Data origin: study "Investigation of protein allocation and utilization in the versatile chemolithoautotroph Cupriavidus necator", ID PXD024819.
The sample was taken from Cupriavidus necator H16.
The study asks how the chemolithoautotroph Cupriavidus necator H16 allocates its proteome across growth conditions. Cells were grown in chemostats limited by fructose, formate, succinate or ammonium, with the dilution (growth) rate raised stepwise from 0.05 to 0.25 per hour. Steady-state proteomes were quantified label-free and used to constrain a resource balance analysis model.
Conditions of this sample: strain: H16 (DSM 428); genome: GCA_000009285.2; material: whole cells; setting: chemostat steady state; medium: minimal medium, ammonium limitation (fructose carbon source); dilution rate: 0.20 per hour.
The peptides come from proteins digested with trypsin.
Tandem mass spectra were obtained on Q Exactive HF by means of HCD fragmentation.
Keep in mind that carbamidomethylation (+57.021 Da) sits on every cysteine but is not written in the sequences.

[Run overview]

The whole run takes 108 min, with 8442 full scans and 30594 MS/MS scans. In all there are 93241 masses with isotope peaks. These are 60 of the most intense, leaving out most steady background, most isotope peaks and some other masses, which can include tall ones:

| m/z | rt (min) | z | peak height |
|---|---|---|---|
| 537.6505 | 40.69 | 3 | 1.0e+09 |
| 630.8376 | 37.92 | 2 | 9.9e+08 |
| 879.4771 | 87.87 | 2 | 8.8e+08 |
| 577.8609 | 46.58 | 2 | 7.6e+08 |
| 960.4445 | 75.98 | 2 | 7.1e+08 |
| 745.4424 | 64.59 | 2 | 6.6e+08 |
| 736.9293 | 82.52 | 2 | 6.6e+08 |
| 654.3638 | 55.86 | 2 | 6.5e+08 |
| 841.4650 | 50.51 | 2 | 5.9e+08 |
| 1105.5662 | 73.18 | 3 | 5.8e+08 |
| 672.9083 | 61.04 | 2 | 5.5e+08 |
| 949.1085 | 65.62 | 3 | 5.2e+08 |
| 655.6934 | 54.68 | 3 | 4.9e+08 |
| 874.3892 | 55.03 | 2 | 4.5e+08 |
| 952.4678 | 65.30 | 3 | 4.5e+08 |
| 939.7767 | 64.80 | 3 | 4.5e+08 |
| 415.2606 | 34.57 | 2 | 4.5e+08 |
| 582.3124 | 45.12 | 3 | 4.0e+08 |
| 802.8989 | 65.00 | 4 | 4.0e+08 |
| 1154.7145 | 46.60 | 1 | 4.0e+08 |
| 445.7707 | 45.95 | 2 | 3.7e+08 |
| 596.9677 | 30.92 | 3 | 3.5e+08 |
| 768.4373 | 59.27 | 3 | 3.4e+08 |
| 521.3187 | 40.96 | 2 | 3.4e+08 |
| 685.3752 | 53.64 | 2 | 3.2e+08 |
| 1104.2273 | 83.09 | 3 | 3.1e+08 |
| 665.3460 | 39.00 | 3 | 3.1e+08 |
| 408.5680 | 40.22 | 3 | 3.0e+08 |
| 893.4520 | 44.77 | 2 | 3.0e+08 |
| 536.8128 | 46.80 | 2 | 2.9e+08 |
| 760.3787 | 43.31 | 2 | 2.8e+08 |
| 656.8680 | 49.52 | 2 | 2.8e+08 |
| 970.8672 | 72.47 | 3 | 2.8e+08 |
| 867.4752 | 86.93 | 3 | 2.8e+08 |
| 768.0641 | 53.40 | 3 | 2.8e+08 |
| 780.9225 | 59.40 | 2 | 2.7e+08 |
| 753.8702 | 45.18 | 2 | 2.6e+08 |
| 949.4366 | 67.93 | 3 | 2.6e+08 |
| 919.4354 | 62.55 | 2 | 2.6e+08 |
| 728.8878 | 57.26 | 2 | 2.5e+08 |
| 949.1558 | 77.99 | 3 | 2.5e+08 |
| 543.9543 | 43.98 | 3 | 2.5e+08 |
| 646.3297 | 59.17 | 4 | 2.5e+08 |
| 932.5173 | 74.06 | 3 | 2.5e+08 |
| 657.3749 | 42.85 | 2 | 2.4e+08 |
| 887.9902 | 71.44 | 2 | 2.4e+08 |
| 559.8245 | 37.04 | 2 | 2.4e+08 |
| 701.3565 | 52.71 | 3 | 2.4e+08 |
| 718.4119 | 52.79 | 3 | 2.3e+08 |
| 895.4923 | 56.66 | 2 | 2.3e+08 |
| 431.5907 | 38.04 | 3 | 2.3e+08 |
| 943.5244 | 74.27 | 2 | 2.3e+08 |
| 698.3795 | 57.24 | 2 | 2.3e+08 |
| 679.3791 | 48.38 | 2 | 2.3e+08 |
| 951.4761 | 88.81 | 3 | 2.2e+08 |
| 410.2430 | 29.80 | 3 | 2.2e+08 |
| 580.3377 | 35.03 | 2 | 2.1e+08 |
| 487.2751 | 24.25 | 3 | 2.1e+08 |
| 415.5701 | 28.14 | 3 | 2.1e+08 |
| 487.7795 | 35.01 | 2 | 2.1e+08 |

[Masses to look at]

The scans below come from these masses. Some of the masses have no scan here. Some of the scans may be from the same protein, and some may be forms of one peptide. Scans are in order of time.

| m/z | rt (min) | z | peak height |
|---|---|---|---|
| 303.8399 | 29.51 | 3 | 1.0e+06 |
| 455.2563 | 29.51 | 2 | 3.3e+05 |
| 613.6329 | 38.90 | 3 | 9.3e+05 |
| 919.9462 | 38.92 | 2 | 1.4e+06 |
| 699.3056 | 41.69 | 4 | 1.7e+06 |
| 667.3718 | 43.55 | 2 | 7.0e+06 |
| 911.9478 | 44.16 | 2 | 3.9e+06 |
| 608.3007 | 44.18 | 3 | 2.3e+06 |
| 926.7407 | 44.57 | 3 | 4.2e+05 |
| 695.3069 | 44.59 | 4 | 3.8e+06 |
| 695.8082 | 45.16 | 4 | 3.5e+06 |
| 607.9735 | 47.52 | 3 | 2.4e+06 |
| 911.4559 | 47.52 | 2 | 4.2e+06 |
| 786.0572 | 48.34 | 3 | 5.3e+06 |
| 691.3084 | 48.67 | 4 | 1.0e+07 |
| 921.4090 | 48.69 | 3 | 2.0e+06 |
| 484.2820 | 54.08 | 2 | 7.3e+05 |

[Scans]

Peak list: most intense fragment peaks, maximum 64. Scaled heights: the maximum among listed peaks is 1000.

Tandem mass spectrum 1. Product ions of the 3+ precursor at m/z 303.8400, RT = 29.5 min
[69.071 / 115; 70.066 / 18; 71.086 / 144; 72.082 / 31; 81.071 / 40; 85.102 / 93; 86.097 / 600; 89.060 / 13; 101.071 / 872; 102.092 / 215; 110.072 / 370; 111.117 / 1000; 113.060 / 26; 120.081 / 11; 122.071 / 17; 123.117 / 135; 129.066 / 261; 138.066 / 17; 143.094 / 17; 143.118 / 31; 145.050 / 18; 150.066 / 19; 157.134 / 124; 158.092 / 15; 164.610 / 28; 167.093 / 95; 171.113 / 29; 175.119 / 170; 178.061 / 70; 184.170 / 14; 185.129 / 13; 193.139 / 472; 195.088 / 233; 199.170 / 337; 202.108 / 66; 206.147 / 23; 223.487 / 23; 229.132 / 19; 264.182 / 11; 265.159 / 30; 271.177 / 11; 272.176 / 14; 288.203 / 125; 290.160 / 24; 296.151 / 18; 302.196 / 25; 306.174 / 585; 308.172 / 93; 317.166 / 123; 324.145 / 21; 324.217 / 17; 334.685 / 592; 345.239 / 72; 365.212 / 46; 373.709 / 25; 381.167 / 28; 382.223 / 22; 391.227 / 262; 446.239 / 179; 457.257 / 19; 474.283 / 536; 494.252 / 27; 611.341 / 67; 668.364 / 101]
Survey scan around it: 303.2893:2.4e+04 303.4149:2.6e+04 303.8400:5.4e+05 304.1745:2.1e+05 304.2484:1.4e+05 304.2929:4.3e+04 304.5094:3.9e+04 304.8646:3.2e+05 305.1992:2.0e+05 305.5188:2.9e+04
Fragment matches: y1 175.12; y2 288.20; y3 474.28; y4 611.34; y4 2+ 306.17; y5 668.36; y5 2+ 334.69; y6 2+ 391.23; b2 129.07; y1-NH3 158.09; y2-NH3 271.18; y3-NH3 457.26; y3-NH3 2+ 229.13; a2 101.07; int LG-CO 143.12; int AL-CO 157.13; int GH-CO 167.09; int LG 171.11; int AL 185.13; int GH 195.09; int HW-CO 296.15; int LGH 308.17; int HW 324.15; int GHW 381.17; int LGHW 494.25; imm L/I 86.10; imm H 110.07
Peptide call: GALGHWIR [near certain]
Protein: Uptake hydrogenase large subunit (hoxG, P31891)

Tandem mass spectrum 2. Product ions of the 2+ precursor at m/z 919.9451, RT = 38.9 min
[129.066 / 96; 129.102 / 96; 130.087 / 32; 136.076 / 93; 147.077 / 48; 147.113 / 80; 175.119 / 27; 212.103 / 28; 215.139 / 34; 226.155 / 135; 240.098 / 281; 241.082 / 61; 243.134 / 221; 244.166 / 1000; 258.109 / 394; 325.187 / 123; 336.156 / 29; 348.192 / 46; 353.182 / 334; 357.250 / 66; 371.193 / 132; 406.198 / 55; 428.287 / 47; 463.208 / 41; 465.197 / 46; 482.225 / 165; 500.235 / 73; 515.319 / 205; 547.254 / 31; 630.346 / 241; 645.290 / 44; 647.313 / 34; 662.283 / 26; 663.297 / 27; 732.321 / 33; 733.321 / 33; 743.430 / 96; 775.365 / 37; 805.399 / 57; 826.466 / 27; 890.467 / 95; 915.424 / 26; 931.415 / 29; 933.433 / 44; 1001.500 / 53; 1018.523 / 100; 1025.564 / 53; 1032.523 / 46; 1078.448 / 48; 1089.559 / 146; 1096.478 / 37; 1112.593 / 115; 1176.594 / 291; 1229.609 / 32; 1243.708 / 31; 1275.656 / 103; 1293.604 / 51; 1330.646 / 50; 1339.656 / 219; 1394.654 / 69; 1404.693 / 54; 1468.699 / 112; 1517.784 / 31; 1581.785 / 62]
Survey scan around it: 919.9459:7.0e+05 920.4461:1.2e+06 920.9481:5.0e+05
Fragment matches: y1 147.11; y2 244.17; y3 357.25; y4 428.29; y5 515.32; y6 630.35; y7 743.43; y8 890.47; y9 1018.52; y10 1089.56; y11 1176.59; y12 1339.66; y13 1468.70; y14 1581.79; b2 258.11; b3 371.19; b4 500.24; b5 663.30; y1-H2O 129.10; y1-NH3 130.09; y2-H2O 226.16; y8-CH4SO 826.47; y9-NH3 1001.50; y10-CH4SO 1025.56; y11-CH4SO 1112.59; y12-CH4SO 1275.66; y13-CH4SO 1404.69; y14-CH4SO 1517.78; b2-H2O 240.10; b2-NH3 241.08; b3-H2O 353.18; b4-H2O 482.23; b5-H2O 645.29; b6-H2O 732.32; b8-H2O 931.42; b9-H2O 1078.45; int LE-CO 215.14; int LE 243.13; int LEY 406.20; imm Y 136.08
Peptide call: EQLEYSAQM[Oxidation]IN[Deamidated]SAIPK [near certain]
Protein: Uptake hydrogenase large subunit (hoxG, P31891)

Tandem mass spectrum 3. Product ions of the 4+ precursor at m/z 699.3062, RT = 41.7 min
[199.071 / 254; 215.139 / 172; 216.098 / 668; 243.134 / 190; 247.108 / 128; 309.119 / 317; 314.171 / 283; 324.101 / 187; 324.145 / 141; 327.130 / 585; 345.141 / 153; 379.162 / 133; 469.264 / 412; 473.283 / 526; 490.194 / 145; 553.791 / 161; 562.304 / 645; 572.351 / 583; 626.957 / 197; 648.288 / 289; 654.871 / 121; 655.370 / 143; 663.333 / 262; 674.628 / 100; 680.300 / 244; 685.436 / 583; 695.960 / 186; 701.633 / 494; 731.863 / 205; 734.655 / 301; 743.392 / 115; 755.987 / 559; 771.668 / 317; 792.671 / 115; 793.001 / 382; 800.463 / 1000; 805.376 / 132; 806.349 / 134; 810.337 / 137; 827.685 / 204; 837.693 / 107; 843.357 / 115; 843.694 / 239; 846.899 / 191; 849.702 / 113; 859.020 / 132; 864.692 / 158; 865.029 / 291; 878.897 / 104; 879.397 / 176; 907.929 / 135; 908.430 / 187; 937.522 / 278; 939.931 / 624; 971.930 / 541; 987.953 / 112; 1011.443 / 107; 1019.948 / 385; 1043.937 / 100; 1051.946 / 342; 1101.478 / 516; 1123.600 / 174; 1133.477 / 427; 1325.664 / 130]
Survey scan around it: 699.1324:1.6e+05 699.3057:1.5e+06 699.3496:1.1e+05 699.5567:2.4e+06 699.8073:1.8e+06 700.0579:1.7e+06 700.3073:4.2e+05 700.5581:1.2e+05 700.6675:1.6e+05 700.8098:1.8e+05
Fragment matches: y4 473.28; y5 572.35; y6 685.44; y7 800.46; y8 937.52; y8 2+ 469.26; y9 1123.60; y9 2+ 562.30; y11 1325.66; y11 2+ 663.33; y12 2+ 731.86; y13 2+ 805.38; y14 2+ 878.90; y16 2+ 971.93; y16 3+ 648.29; y17 2+ 1051.95; y17 3+ 701.63; y18 2+ 1133.48; y18 3+ 755.99; y20 3+ 827.69; b3 314.17; y9-NH3 2+ 553.79; y14-CH4SO 2+ 846.90; y16-CH4SO 2+ 939.93; y17-CH4SO 2+ 1019.95; y18-CH4SO 2+ 1101.48; int LE-CO 215.14; int SQ 216.10; int LE 243.13; int YC 324.10; int WH 324.15; int ESQ-H2O 327.13; int ESQ 345.14; int SQY 379.16; y14 2+ isotope 879.40
Peptide call: ALESQYCGEM[Oxidation]M[Oxidation]HSDWHDLVANIR [near certain]
Protein: Uptake hydrogenase large subunit (hoxG, P31891)

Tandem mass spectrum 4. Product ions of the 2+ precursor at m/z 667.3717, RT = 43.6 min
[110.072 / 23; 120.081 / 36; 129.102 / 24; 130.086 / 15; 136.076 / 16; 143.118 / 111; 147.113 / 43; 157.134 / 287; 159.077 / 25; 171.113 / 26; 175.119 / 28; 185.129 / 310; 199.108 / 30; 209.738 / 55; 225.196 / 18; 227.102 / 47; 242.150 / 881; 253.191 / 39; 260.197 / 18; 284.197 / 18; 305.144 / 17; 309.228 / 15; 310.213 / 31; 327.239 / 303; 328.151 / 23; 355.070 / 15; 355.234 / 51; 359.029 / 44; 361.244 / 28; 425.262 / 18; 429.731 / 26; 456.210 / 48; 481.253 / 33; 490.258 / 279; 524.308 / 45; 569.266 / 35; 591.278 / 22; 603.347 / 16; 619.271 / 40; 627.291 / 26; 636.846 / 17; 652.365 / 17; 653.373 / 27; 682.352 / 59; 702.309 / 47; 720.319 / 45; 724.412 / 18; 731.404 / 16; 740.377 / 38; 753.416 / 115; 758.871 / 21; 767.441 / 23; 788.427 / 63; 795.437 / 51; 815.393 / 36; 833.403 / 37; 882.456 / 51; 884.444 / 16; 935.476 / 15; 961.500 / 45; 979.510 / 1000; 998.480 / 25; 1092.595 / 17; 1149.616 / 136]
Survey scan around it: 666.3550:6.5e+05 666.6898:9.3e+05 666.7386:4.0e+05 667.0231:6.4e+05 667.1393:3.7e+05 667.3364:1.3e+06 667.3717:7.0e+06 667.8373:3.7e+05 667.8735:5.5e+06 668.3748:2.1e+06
Fragment matches: y1 147.11; y2 260.20; y3 361.24; y4 524.31; y5 652.37; y6 753.42; y7 882.46; y8 979.51; y8 2+ 490.26; y9 1092.60; y10 1149.62; b2 185.13; b3 242.15; b4 355.23; y1-H2O 129.10; y1-NH3 130.09; y8-H2O 961.50; y8-H2O 2+ 481.25; a2 157.13; a4 327.24; int LG-CO 143.12; int LG 171.11; int PE-CO 199.11; int PE 227.10; int LGL 284.20; int PET 328.15; int PETQ 456.21; int PETQY 619.27; int PETQYT 720.32; imm Y 136.08
Peptide call: ALGLPETQYTLK [near certain]
Protein: Uptake hydrogenase large subunit (hoxG, P31891)
Looks chimeric with: HLGATM[Oxidation]IIENLGGAGGTIGAK, charge 3, m/z 666.36; its peaks: y7 603.35; b6 627.29; y9 731.40; b7 740.38; y10 788.43

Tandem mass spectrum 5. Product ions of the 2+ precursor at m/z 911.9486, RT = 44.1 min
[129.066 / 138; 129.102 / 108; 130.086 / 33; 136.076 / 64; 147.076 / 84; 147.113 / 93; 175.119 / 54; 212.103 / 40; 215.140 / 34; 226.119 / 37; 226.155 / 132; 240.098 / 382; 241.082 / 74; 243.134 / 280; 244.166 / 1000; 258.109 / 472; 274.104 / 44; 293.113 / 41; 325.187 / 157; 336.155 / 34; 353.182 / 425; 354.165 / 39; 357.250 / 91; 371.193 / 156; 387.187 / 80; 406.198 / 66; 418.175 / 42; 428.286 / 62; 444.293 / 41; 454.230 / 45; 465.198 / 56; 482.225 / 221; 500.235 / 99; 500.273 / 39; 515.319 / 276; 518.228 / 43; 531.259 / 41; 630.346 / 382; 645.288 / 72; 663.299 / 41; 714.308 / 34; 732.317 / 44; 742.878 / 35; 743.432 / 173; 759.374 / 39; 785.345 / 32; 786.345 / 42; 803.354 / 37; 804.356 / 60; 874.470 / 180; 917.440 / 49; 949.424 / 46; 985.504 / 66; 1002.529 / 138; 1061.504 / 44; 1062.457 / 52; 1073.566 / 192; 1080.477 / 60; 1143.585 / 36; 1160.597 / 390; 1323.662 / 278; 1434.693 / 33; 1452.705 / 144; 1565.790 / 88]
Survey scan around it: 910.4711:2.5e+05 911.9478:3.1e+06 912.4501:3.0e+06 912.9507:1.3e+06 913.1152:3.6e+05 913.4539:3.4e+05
Compared with scan 2, the neutral mass is about 15.99 Da lighter. Shared peaks include scan 2's b5, y1, y2, y3, y4, y5, y6 and y7. Shifted by that mass: scan 2's y8 to 874.47, y9 to 1002.53, y10 to 1073.57, y11 to 1160.60, y12 to 1323.66.
Fragment matches: y1 147.11; y2 244.17; y3 357.25; y4 428.29; y5 515.32; y6 630.35; y7 743.43; y8 874.47; y9 1002.53; y10 1073.57; y11 1160.60; y12 1323.66; y13 1452.71; y14 1565.79; b2 258.11; b3 371.19; b4 500.24; b5 663.30; b8 949.42; y1-H2O 129.10; y1-NH3 130.09; y2-H2O 226.16; y9-NH3 985.50; y13-H2O 1434.69; b2-H2O 240.10; b2-NH3 241.08; b3-H2O 353.18; b3-NH3 354.17; b4-H2O 482.23; b5-H2O 645.29; b6-H2O 732.32; b7-H2O 803.35; b9-H2O 1062.46; int LE-CO 215.14; int LE 243.13; int N[Deamidated]SA 274.10; int EY 293.11; int IN[Deamidated]SA 387.19; int LEY 406.20; int SAQM 418.18; imm Y 136.08
Peptide call: EQLEYSAQMIN[Deamidated]SAIPK [near certain]
Protein: Uptake hydrogenase large subunit (hoxG, P31891)

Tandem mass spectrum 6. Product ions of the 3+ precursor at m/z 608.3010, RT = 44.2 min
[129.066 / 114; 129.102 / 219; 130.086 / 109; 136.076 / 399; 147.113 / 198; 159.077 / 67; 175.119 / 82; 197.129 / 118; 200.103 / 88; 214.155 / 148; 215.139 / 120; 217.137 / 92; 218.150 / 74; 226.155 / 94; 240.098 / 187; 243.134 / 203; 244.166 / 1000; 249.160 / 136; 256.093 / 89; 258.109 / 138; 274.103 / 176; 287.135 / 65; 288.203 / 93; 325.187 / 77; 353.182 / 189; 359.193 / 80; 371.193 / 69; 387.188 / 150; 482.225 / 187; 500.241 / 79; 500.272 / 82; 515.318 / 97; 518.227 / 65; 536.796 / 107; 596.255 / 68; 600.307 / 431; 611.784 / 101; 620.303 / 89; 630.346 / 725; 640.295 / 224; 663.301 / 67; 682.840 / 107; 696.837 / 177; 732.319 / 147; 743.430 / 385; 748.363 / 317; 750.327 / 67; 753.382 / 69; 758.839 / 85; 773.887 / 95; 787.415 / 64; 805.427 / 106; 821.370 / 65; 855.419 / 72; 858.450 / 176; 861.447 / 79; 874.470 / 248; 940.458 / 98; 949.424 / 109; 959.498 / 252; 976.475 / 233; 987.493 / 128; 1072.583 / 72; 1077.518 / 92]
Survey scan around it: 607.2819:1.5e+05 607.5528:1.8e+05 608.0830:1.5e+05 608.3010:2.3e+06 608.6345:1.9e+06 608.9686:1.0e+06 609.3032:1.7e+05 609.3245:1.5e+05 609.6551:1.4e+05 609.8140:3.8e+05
The same neutral mass as scan 5, at another charge and at about the same time. The peaks in common include that scan's b5, b8, y1, y2, y5, y6, y7 and y8.
Fragment matches: y1 147.11; y2 244.17; y5 515.32; y6 630.35; y7 743.43; y8 874.47; b2 258.11; b3 371.19; b4 500.24; b5 663.30; b6 750.33; b7 821.37; b8 949.42; y1-H2O 129.10; y1-NH3 130.09; y2-H2O 226.16; y5-H2O 2+ 249.16; b2-H2O 240.10; b3-H2O 353.18; b4-H2O 482.23; b6-H2O 732.32; int SA 159.08; int AQ 200.10; int LE-CO 215.14; int LE 243.13; int N[Deamidated]SA-H2O 256.09; int N[Deamidated]SA 274.10; int SAQ 287.14; int IN[Deamidated]SA 387.19; imm Y 136.08
Peptide call: EQLEYSAQMIN[Deamidated]SAIPK [near certain]
Protein: Uptake hydrogenase large subunit (hoxG, P31891)

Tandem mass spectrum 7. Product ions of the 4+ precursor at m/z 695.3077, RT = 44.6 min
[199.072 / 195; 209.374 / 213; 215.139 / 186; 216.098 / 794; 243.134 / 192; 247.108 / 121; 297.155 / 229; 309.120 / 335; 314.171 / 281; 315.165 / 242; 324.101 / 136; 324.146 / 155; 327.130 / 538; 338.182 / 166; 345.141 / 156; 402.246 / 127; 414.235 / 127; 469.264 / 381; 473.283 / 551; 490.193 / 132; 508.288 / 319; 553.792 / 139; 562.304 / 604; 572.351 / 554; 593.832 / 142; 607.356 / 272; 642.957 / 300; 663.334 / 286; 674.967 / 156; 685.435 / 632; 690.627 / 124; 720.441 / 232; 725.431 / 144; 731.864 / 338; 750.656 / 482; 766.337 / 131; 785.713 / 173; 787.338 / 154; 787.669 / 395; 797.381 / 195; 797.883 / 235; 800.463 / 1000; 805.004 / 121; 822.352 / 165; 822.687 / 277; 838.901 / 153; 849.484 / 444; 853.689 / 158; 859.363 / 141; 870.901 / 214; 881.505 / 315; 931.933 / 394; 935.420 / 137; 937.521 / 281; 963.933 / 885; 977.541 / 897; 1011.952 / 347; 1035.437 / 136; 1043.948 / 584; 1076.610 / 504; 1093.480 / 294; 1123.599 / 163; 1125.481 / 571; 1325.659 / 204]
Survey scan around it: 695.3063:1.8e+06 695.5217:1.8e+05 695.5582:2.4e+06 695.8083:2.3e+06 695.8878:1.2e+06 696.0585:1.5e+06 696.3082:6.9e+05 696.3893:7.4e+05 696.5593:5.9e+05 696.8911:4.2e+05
Against scan 3, this peptide measures about 15.99 Da lighter. Shared peaks include scan 3's y7, y8, y8 2+, y9, y9 2+, y11, y11 2+ and y12 2+. Moved by the same mass, divided by the ion's charge: that scan's y13 2+ to 797.38, y14 2+ to 870.90, y16 2+ to 963.93, y16 3+ to 642.96, y17 2+ to 1043.95.
Fragment matches: y3 402.25; y4 473.28; y5 572.35; y6 685.44; y7 800.46; y8 937.52; y8 2+ 469.26; y9 1123.60; y9 2+ 562.30; y11 1325.66; y11 2+ 663.33; y12 2+ 731.86; y13 2+ 797.38; y14 2+ 870.90; y15 2+ 935.42; y16 2+ 963.93; y16 3+ 642.96; y17 2+ 1043.95; y18 2+ 1125.48; y18 3+ 750.66; y20 3+ 822.35; b3 314.17; y9-NH3 2+ 553.79; y14-CH4SO 2+ 838.90; y16-CH4SO 2+ 931.93; y17-CH4SO 2+ 1011.95; y17-NH3 2+ 1035.44; y18-CH4SO 2+ 1093.48; int LE-CO 215.14; int SQ 216.10; int LE 243.13; int YC 324.10; int WH 324.15; int ESQ-H2O 327.13; int ESQ 345.14; y13 2+ isotope 797.88; y20 3+ isotope 822.69
Peptide call: ALESQYCGEM[Oxidation]MHSDWHDLVANIR [very likely]; alternatively ALESQYCGEMM[Oxidation]HSDWHDLVANIR [long shot]
The peaks do not settle the modification site.
Protein: Uptake hydrogenase large subunit (hoxG, P31891)
Looks chimeric with: VSQVQELVAVYR, charge 2, m/z 695.89; its peaks: b3 315.17; y2 338.18; b4 414.24; y4 508.29; y5 607.36; y6 720.44; y7 849.48; y8 977.54; y9 1076.61

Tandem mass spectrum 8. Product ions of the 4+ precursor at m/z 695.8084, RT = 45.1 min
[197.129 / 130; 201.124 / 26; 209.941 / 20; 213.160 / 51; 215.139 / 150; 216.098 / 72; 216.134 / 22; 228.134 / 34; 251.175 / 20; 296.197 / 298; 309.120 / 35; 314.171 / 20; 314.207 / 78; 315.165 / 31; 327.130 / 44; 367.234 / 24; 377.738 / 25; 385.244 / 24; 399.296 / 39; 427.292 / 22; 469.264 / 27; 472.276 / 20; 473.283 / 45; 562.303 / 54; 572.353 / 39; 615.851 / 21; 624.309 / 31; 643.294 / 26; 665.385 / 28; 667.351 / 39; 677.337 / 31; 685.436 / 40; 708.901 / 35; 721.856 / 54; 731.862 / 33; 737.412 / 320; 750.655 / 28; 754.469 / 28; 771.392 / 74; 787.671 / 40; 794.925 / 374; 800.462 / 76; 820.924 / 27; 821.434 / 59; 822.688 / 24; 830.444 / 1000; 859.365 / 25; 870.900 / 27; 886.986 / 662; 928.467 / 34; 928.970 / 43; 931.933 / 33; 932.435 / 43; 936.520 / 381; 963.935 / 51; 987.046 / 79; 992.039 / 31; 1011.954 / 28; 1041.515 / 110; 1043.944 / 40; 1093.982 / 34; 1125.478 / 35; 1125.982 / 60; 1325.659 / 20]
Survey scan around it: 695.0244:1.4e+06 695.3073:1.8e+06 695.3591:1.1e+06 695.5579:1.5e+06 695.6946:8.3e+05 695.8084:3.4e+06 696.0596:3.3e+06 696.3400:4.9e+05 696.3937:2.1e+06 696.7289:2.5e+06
Fragment matches: y4 473.28; y5 572.35; y6 685.44; y7 800.46; y8 2+ 469.26; y9 2+ 562.30; y11 1325.66; y12 2+ 731.86; y14 2+ 870.90; y16 2+ 963.94; y17 2+ 1043.94; y18 2+ 1125.48; y18 3+ 750.66; b3 314.17; y16-CH4SO 2+ 931.93; y17-CH4SO 2+ 1011.95; y16-CH4SO 2+ isotope 932.44; y18 2+ isotope 1125.98
Peptide call: ALESQYCGEMM[Oxidation]HSDWHDLVANIR at M+2 [toss-up]; alternatively ALESQYCGEM[Oxidation]MHSDWHDLVANIR at M+2 [toss-up]
The peaks do not settle the modification site.
Protein: Uptake hydrogenase large subunit (hoxG, P31891)

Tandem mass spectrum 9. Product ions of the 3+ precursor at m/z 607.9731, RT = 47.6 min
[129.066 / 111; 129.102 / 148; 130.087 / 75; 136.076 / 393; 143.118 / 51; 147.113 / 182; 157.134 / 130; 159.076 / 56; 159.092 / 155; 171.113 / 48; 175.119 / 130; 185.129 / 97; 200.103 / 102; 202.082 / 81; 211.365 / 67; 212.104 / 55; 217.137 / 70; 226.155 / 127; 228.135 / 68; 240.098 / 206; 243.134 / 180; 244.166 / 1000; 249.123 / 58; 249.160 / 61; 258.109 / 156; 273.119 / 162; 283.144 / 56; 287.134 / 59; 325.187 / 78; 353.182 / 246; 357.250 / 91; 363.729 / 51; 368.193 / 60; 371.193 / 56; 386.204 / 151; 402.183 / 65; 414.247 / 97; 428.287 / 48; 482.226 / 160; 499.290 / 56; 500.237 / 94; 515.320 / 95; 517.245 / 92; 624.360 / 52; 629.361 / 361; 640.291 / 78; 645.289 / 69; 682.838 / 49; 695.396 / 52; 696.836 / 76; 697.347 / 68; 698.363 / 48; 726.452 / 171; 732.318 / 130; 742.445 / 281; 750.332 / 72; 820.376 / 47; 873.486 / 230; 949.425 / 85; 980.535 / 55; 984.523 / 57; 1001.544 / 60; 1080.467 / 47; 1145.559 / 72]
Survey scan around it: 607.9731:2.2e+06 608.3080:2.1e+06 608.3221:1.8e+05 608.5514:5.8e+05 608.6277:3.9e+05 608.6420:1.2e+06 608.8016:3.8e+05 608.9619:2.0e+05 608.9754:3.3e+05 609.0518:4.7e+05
Against scan 6, this peptide measures about 0.98 Da lighter. Recurring here: that scan's b2, b3, b4, b6, b8, y1, y2 and y5. Shifted by that mass: that scan's y6 to 629.36, y7 to 742.45, y8 to 873.49.
Fragment matches: y1 147.11; y2 244.17; y3 357.25; y4 428.29; y5 515.32; y6 629.36; y7 742.45; y8 873.49; y9 1001.54; b2 258.11; b3 371.19; b4 500.24; b6 750.33; b8 949.43; b9 1080.47; y1-H2O 129.10; y1-NH3 130.09; y2-H2O 226.16; y5-H2O 2+ 249.16; y9-NH3 984.52; b2-H2O 240.10; b3-H2O 353.18; b4-H2O 482.23; b5-H2O 645.29; b6-H2O 732.32; int AI-CO 157.13; int SA 159.08; int AI 185.13; int AQ 200.10; int NS 202.08; int IN 228.14; int LE 243.13; int NSA 273.12; int SAQ 287.13; int INSA 386.20; imm Y 136.08
Peptide call: EQLEYSAQMINSAIPK [near certain]
Protein: Uptake hydrogenase large subunit (hoxG, P31891)

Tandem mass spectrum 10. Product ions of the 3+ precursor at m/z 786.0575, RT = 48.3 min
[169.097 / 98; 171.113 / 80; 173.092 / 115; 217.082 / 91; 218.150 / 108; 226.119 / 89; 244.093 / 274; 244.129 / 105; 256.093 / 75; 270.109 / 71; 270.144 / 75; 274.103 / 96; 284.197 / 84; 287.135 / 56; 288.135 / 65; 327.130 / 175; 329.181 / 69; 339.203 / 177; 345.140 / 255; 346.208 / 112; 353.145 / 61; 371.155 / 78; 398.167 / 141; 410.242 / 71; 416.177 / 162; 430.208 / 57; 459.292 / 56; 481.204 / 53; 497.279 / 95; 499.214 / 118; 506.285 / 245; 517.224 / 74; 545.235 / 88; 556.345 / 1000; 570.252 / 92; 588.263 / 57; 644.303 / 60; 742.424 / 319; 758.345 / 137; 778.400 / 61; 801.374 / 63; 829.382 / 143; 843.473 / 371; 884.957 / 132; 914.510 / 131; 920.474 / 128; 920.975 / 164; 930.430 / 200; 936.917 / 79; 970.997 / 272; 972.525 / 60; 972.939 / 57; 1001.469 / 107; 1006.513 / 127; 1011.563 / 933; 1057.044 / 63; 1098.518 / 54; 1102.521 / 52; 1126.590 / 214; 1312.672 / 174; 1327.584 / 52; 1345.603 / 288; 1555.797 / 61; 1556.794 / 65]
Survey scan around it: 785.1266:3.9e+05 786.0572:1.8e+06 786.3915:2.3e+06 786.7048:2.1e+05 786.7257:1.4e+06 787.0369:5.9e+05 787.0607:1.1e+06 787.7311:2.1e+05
Fragment matches: y2 218.15; y3 346.21; y4 459.29; y5 556.35; y6 742.42; y7 843.47; y8 914.51; y9 1011.56; y9 2+ 506.29; y10 1126.59; y11 1312.67; y13 1555.80; y13 2+ 778.40; y15 2+ 884.96; y16 2+ 920.47; y17 2+ 971.00; y18 2+ 1006.51; y19 2+ 1057.04; b3 244.09; b4 345.14; b5 416.18; b6 517.22; b7 588.26; b9 801.37; b13 1345.60; y3-NH3 329.18; y9-H2O 2+ 497.28; b4-H2O 327.13; b5-H2O 398.17; b6-H2O 499.21; b7-H2O 570.25; b13-H2O 1327.58; int PA 169.10; int TA 173.09; int DT 217.08; int DK 244.13; int GDT-H2O 256.09; int PAT 270.14; int GDT 274.10; int TAN 287.14; int TW 288.14; int PLQ 339.20; int PLQA 410.24; int DKW 430.21; int DKWD 545.24; y16 2+ isotope 920.98; y13 isotope 1556.79
Peptide call: AGDTATANVDKWDPATWPLQAK [near certain]
Protein: Uptake hydrogenase large subunit (hoxG, P31891)

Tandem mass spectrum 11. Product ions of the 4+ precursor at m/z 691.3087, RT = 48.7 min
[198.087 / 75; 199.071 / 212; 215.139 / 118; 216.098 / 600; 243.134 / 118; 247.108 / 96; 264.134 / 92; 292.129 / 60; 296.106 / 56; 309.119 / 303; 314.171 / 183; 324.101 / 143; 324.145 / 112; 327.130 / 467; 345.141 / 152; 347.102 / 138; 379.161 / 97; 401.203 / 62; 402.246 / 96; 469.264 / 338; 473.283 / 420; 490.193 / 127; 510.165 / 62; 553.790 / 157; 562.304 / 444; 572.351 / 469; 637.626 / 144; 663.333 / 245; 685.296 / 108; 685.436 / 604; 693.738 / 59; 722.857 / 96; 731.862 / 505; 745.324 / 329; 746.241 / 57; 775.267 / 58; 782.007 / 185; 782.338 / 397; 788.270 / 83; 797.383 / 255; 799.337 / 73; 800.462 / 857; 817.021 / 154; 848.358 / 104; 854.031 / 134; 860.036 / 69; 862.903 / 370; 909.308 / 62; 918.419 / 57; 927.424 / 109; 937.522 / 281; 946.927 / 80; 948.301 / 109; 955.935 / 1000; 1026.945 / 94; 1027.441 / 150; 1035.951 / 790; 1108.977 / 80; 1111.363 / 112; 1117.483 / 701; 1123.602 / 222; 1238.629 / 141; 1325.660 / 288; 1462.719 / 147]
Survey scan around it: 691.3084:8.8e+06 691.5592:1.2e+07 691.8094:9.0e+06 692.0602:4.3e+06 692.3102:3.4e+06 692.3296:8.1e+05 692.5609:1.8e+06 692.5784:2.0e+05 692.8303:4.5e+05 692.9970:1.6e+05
Against scan 7, the neutral mass is about 16.00 Da lighter. Shared peaks include that scan's y8, y8 2+, y9, y9 2+, y11, y11 2+, y12 2+ and y13 2+. Shifted by that mass, divided by the ion's charge: scan 7's y14 2+ to 862.90, y15 2+ to 927.42, y16 2+ to 955.94, y16 3+ to 637.63, y17 2+ to 1035.95.
Fragment matches: y3 402.25; y4 473.28; y5 572.35; y6 685.44; y7 800.46; y8 937.52; y8 2+ 469.26; y9 1123.60; y9 2+ 562.30; y10 1238.63; y11 1325.66; y11 2+ 663.33; y12 1462.72; y12 2+ 731.86; y13 2+ 797.38; y14 2+ 862.90; y15 2+ 927.42; y16 2+ 955.94; y16 3+ 637.63; y17 2+ 1035.95; y18 2+ 1117.48; y18 3+ 745.32; y20 3+ 817.02; y21 3+ 860.04; b3 314.17; b4 401.20; y9-NH3 2+ 553.79; y12-H2O 2+ 722.86; y15-H2O 2+ 918.42; y16-H2O 2+ 946.93; y17-H2O 2+ 1026.95; y17-NH3 2+ 1027.44; y18-NH3 2+ 1108.98; int SQ-H2O 198.09; int LE-CO 215.14; int SQ 216.10; int LE 243.13; int QY-CO 264.13; int QY 292.13; int YC-CO 296.11; int YC 324.10; int WH 324.15; int ESQ-H2O 327.13; int ESQ 345.14; int CGE 347.10; int SQY 379.16; int YCGE 510.17
Peptide call: ALESQYCGEMMHSDWHDLVANIR [near certain]
Protein: Uptake hydrogenase large subunit (hoxG, P31891)

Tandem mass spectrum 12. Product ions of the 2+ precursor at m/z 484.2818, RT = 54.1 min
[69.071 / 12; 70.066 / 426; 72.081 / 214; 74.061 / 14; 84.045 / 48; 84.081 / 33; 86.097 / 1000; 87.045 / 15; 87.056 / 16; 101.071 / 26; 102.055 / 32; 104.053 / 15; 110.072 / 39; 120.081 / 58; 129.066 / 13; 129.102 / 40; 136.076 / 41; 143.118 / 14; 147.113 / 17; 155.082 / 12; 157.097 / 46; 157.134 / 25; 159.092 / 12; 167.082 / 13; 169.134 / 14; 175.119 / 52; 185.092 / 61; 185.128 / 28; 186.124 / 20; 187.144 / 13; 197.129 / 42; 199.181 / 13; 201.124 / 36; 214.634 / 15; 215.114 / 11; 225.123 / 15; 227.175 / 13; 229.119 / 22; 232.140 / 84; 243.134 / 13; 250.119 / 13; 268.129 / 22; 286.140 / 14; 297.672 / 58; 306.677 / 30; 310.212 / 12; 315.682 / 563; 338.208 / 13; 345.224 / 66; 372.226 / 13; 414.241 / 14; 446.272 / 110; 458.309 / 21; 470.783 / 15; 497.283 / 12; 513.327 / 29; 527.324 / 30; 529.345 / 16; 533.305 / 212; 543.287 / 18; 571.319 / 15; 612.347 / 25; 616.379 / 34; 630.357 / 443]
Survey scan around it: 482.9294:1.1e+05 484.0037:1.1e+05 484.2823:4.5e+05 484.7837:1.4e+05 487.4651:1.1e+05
Fragment matches: y1 175.12; y2 232.14; y3 345.22; y4 446.27; y5 533.31; y6 630.36; y6 2+ 315.68; y7 2+ 372.23; b2 225.12; b3 338.21; y2-NH3 215.11; y4-H2O 2+ 214.63; y6-H2O 612.35; y6-H2O 2+ 306.68; a1 84.05; a2 197.13; a3 310.21; int PS-CO 157.10; int PS-H2O 167.08; int PS 185.09; int LL-CO 199.18; int LL 227.18; int PST-H2O 268.13; int PST 286.14; imm P 70.07; imm T 74.06; imm L/I 86.10; imm Q 101.07
Peptide call: [Gln->pyro-Glu]-QLLPSTIGR [near certain]
Protein: Uptake hydrogenase large subunit (hoxG, P31891)

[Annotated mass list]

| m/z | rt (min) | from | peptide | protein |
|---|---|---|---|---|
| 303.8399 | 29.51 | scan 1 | GALGHWIR | hoxG |
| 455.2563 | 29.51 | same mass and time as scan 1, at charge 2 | GALGHWIR | hoxG |
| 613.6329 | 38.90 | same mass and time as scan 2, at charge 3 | EQLEYSAQM[Oxidation]IN[Deamidated]SAIPK | hoxG |
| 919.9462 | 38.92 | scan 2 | EQLEYSAQM[Oxidation]IN[Deamidated]SAIPK | hoxG |
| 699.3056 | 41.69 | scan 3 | ALESQYCGEM[Oxidation]M[Oxidation]HSDWHDLVANIR | hoxG |
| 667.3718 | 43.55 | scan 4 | ALGLPETQYTLK | hoxG |
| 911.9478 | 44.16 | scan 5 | EQLEYSAQMIN[Deamidated]SAIPK | hoxG |
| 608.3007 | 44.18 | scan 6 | EQLEYSAQMIN[Deamidated]SAIPK | hoxG |
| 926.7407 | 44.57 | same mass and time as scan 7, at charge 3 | ALESQYCGEM[Oxidation]MHSDWHDLVANIR (site uncertain) | hoxG |
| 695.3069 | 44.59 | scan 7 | ALESQYCGEM[Oxidation]MHSDWHDLVANIR (site uncertain) | hoxG |
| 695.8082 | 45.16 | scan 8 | ALESQYCGEMM[Oxidation]HSDWHDLVANIR at M+2 (site uncertain) | hoxG |
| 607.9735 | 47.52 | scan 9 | EQLEYSAQMINSAIPK | hoxG |
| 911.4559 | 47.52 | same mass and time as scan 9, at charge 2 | EQLEYSAQMINSAIPK | hoxG |
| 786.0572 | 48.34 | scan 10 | AGDTATANVDKWDPATWPLQAK | hoxG |
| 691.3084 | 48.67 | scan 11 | ALESQYCGEMMHSDWHDLVANIR | hoxG |
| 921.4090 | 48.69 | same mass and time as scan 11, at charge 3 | ALESQYCGEMMHSDWHDLVANIR | hoxG |
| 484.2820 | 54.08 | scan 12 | [Gln->pyro-Glu]-QLLPSTIGR | hoxG |

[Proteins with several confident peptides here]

- Scans 1, 2, 3, 4, 5, 6, 7, 8, 9, 10, 11 and 12: 6 peptides of Uptake hydrogenase large subunit (hoxG, P31891). These scans cover residues 436-472, 477-521 and 531-538 of its 618 residues.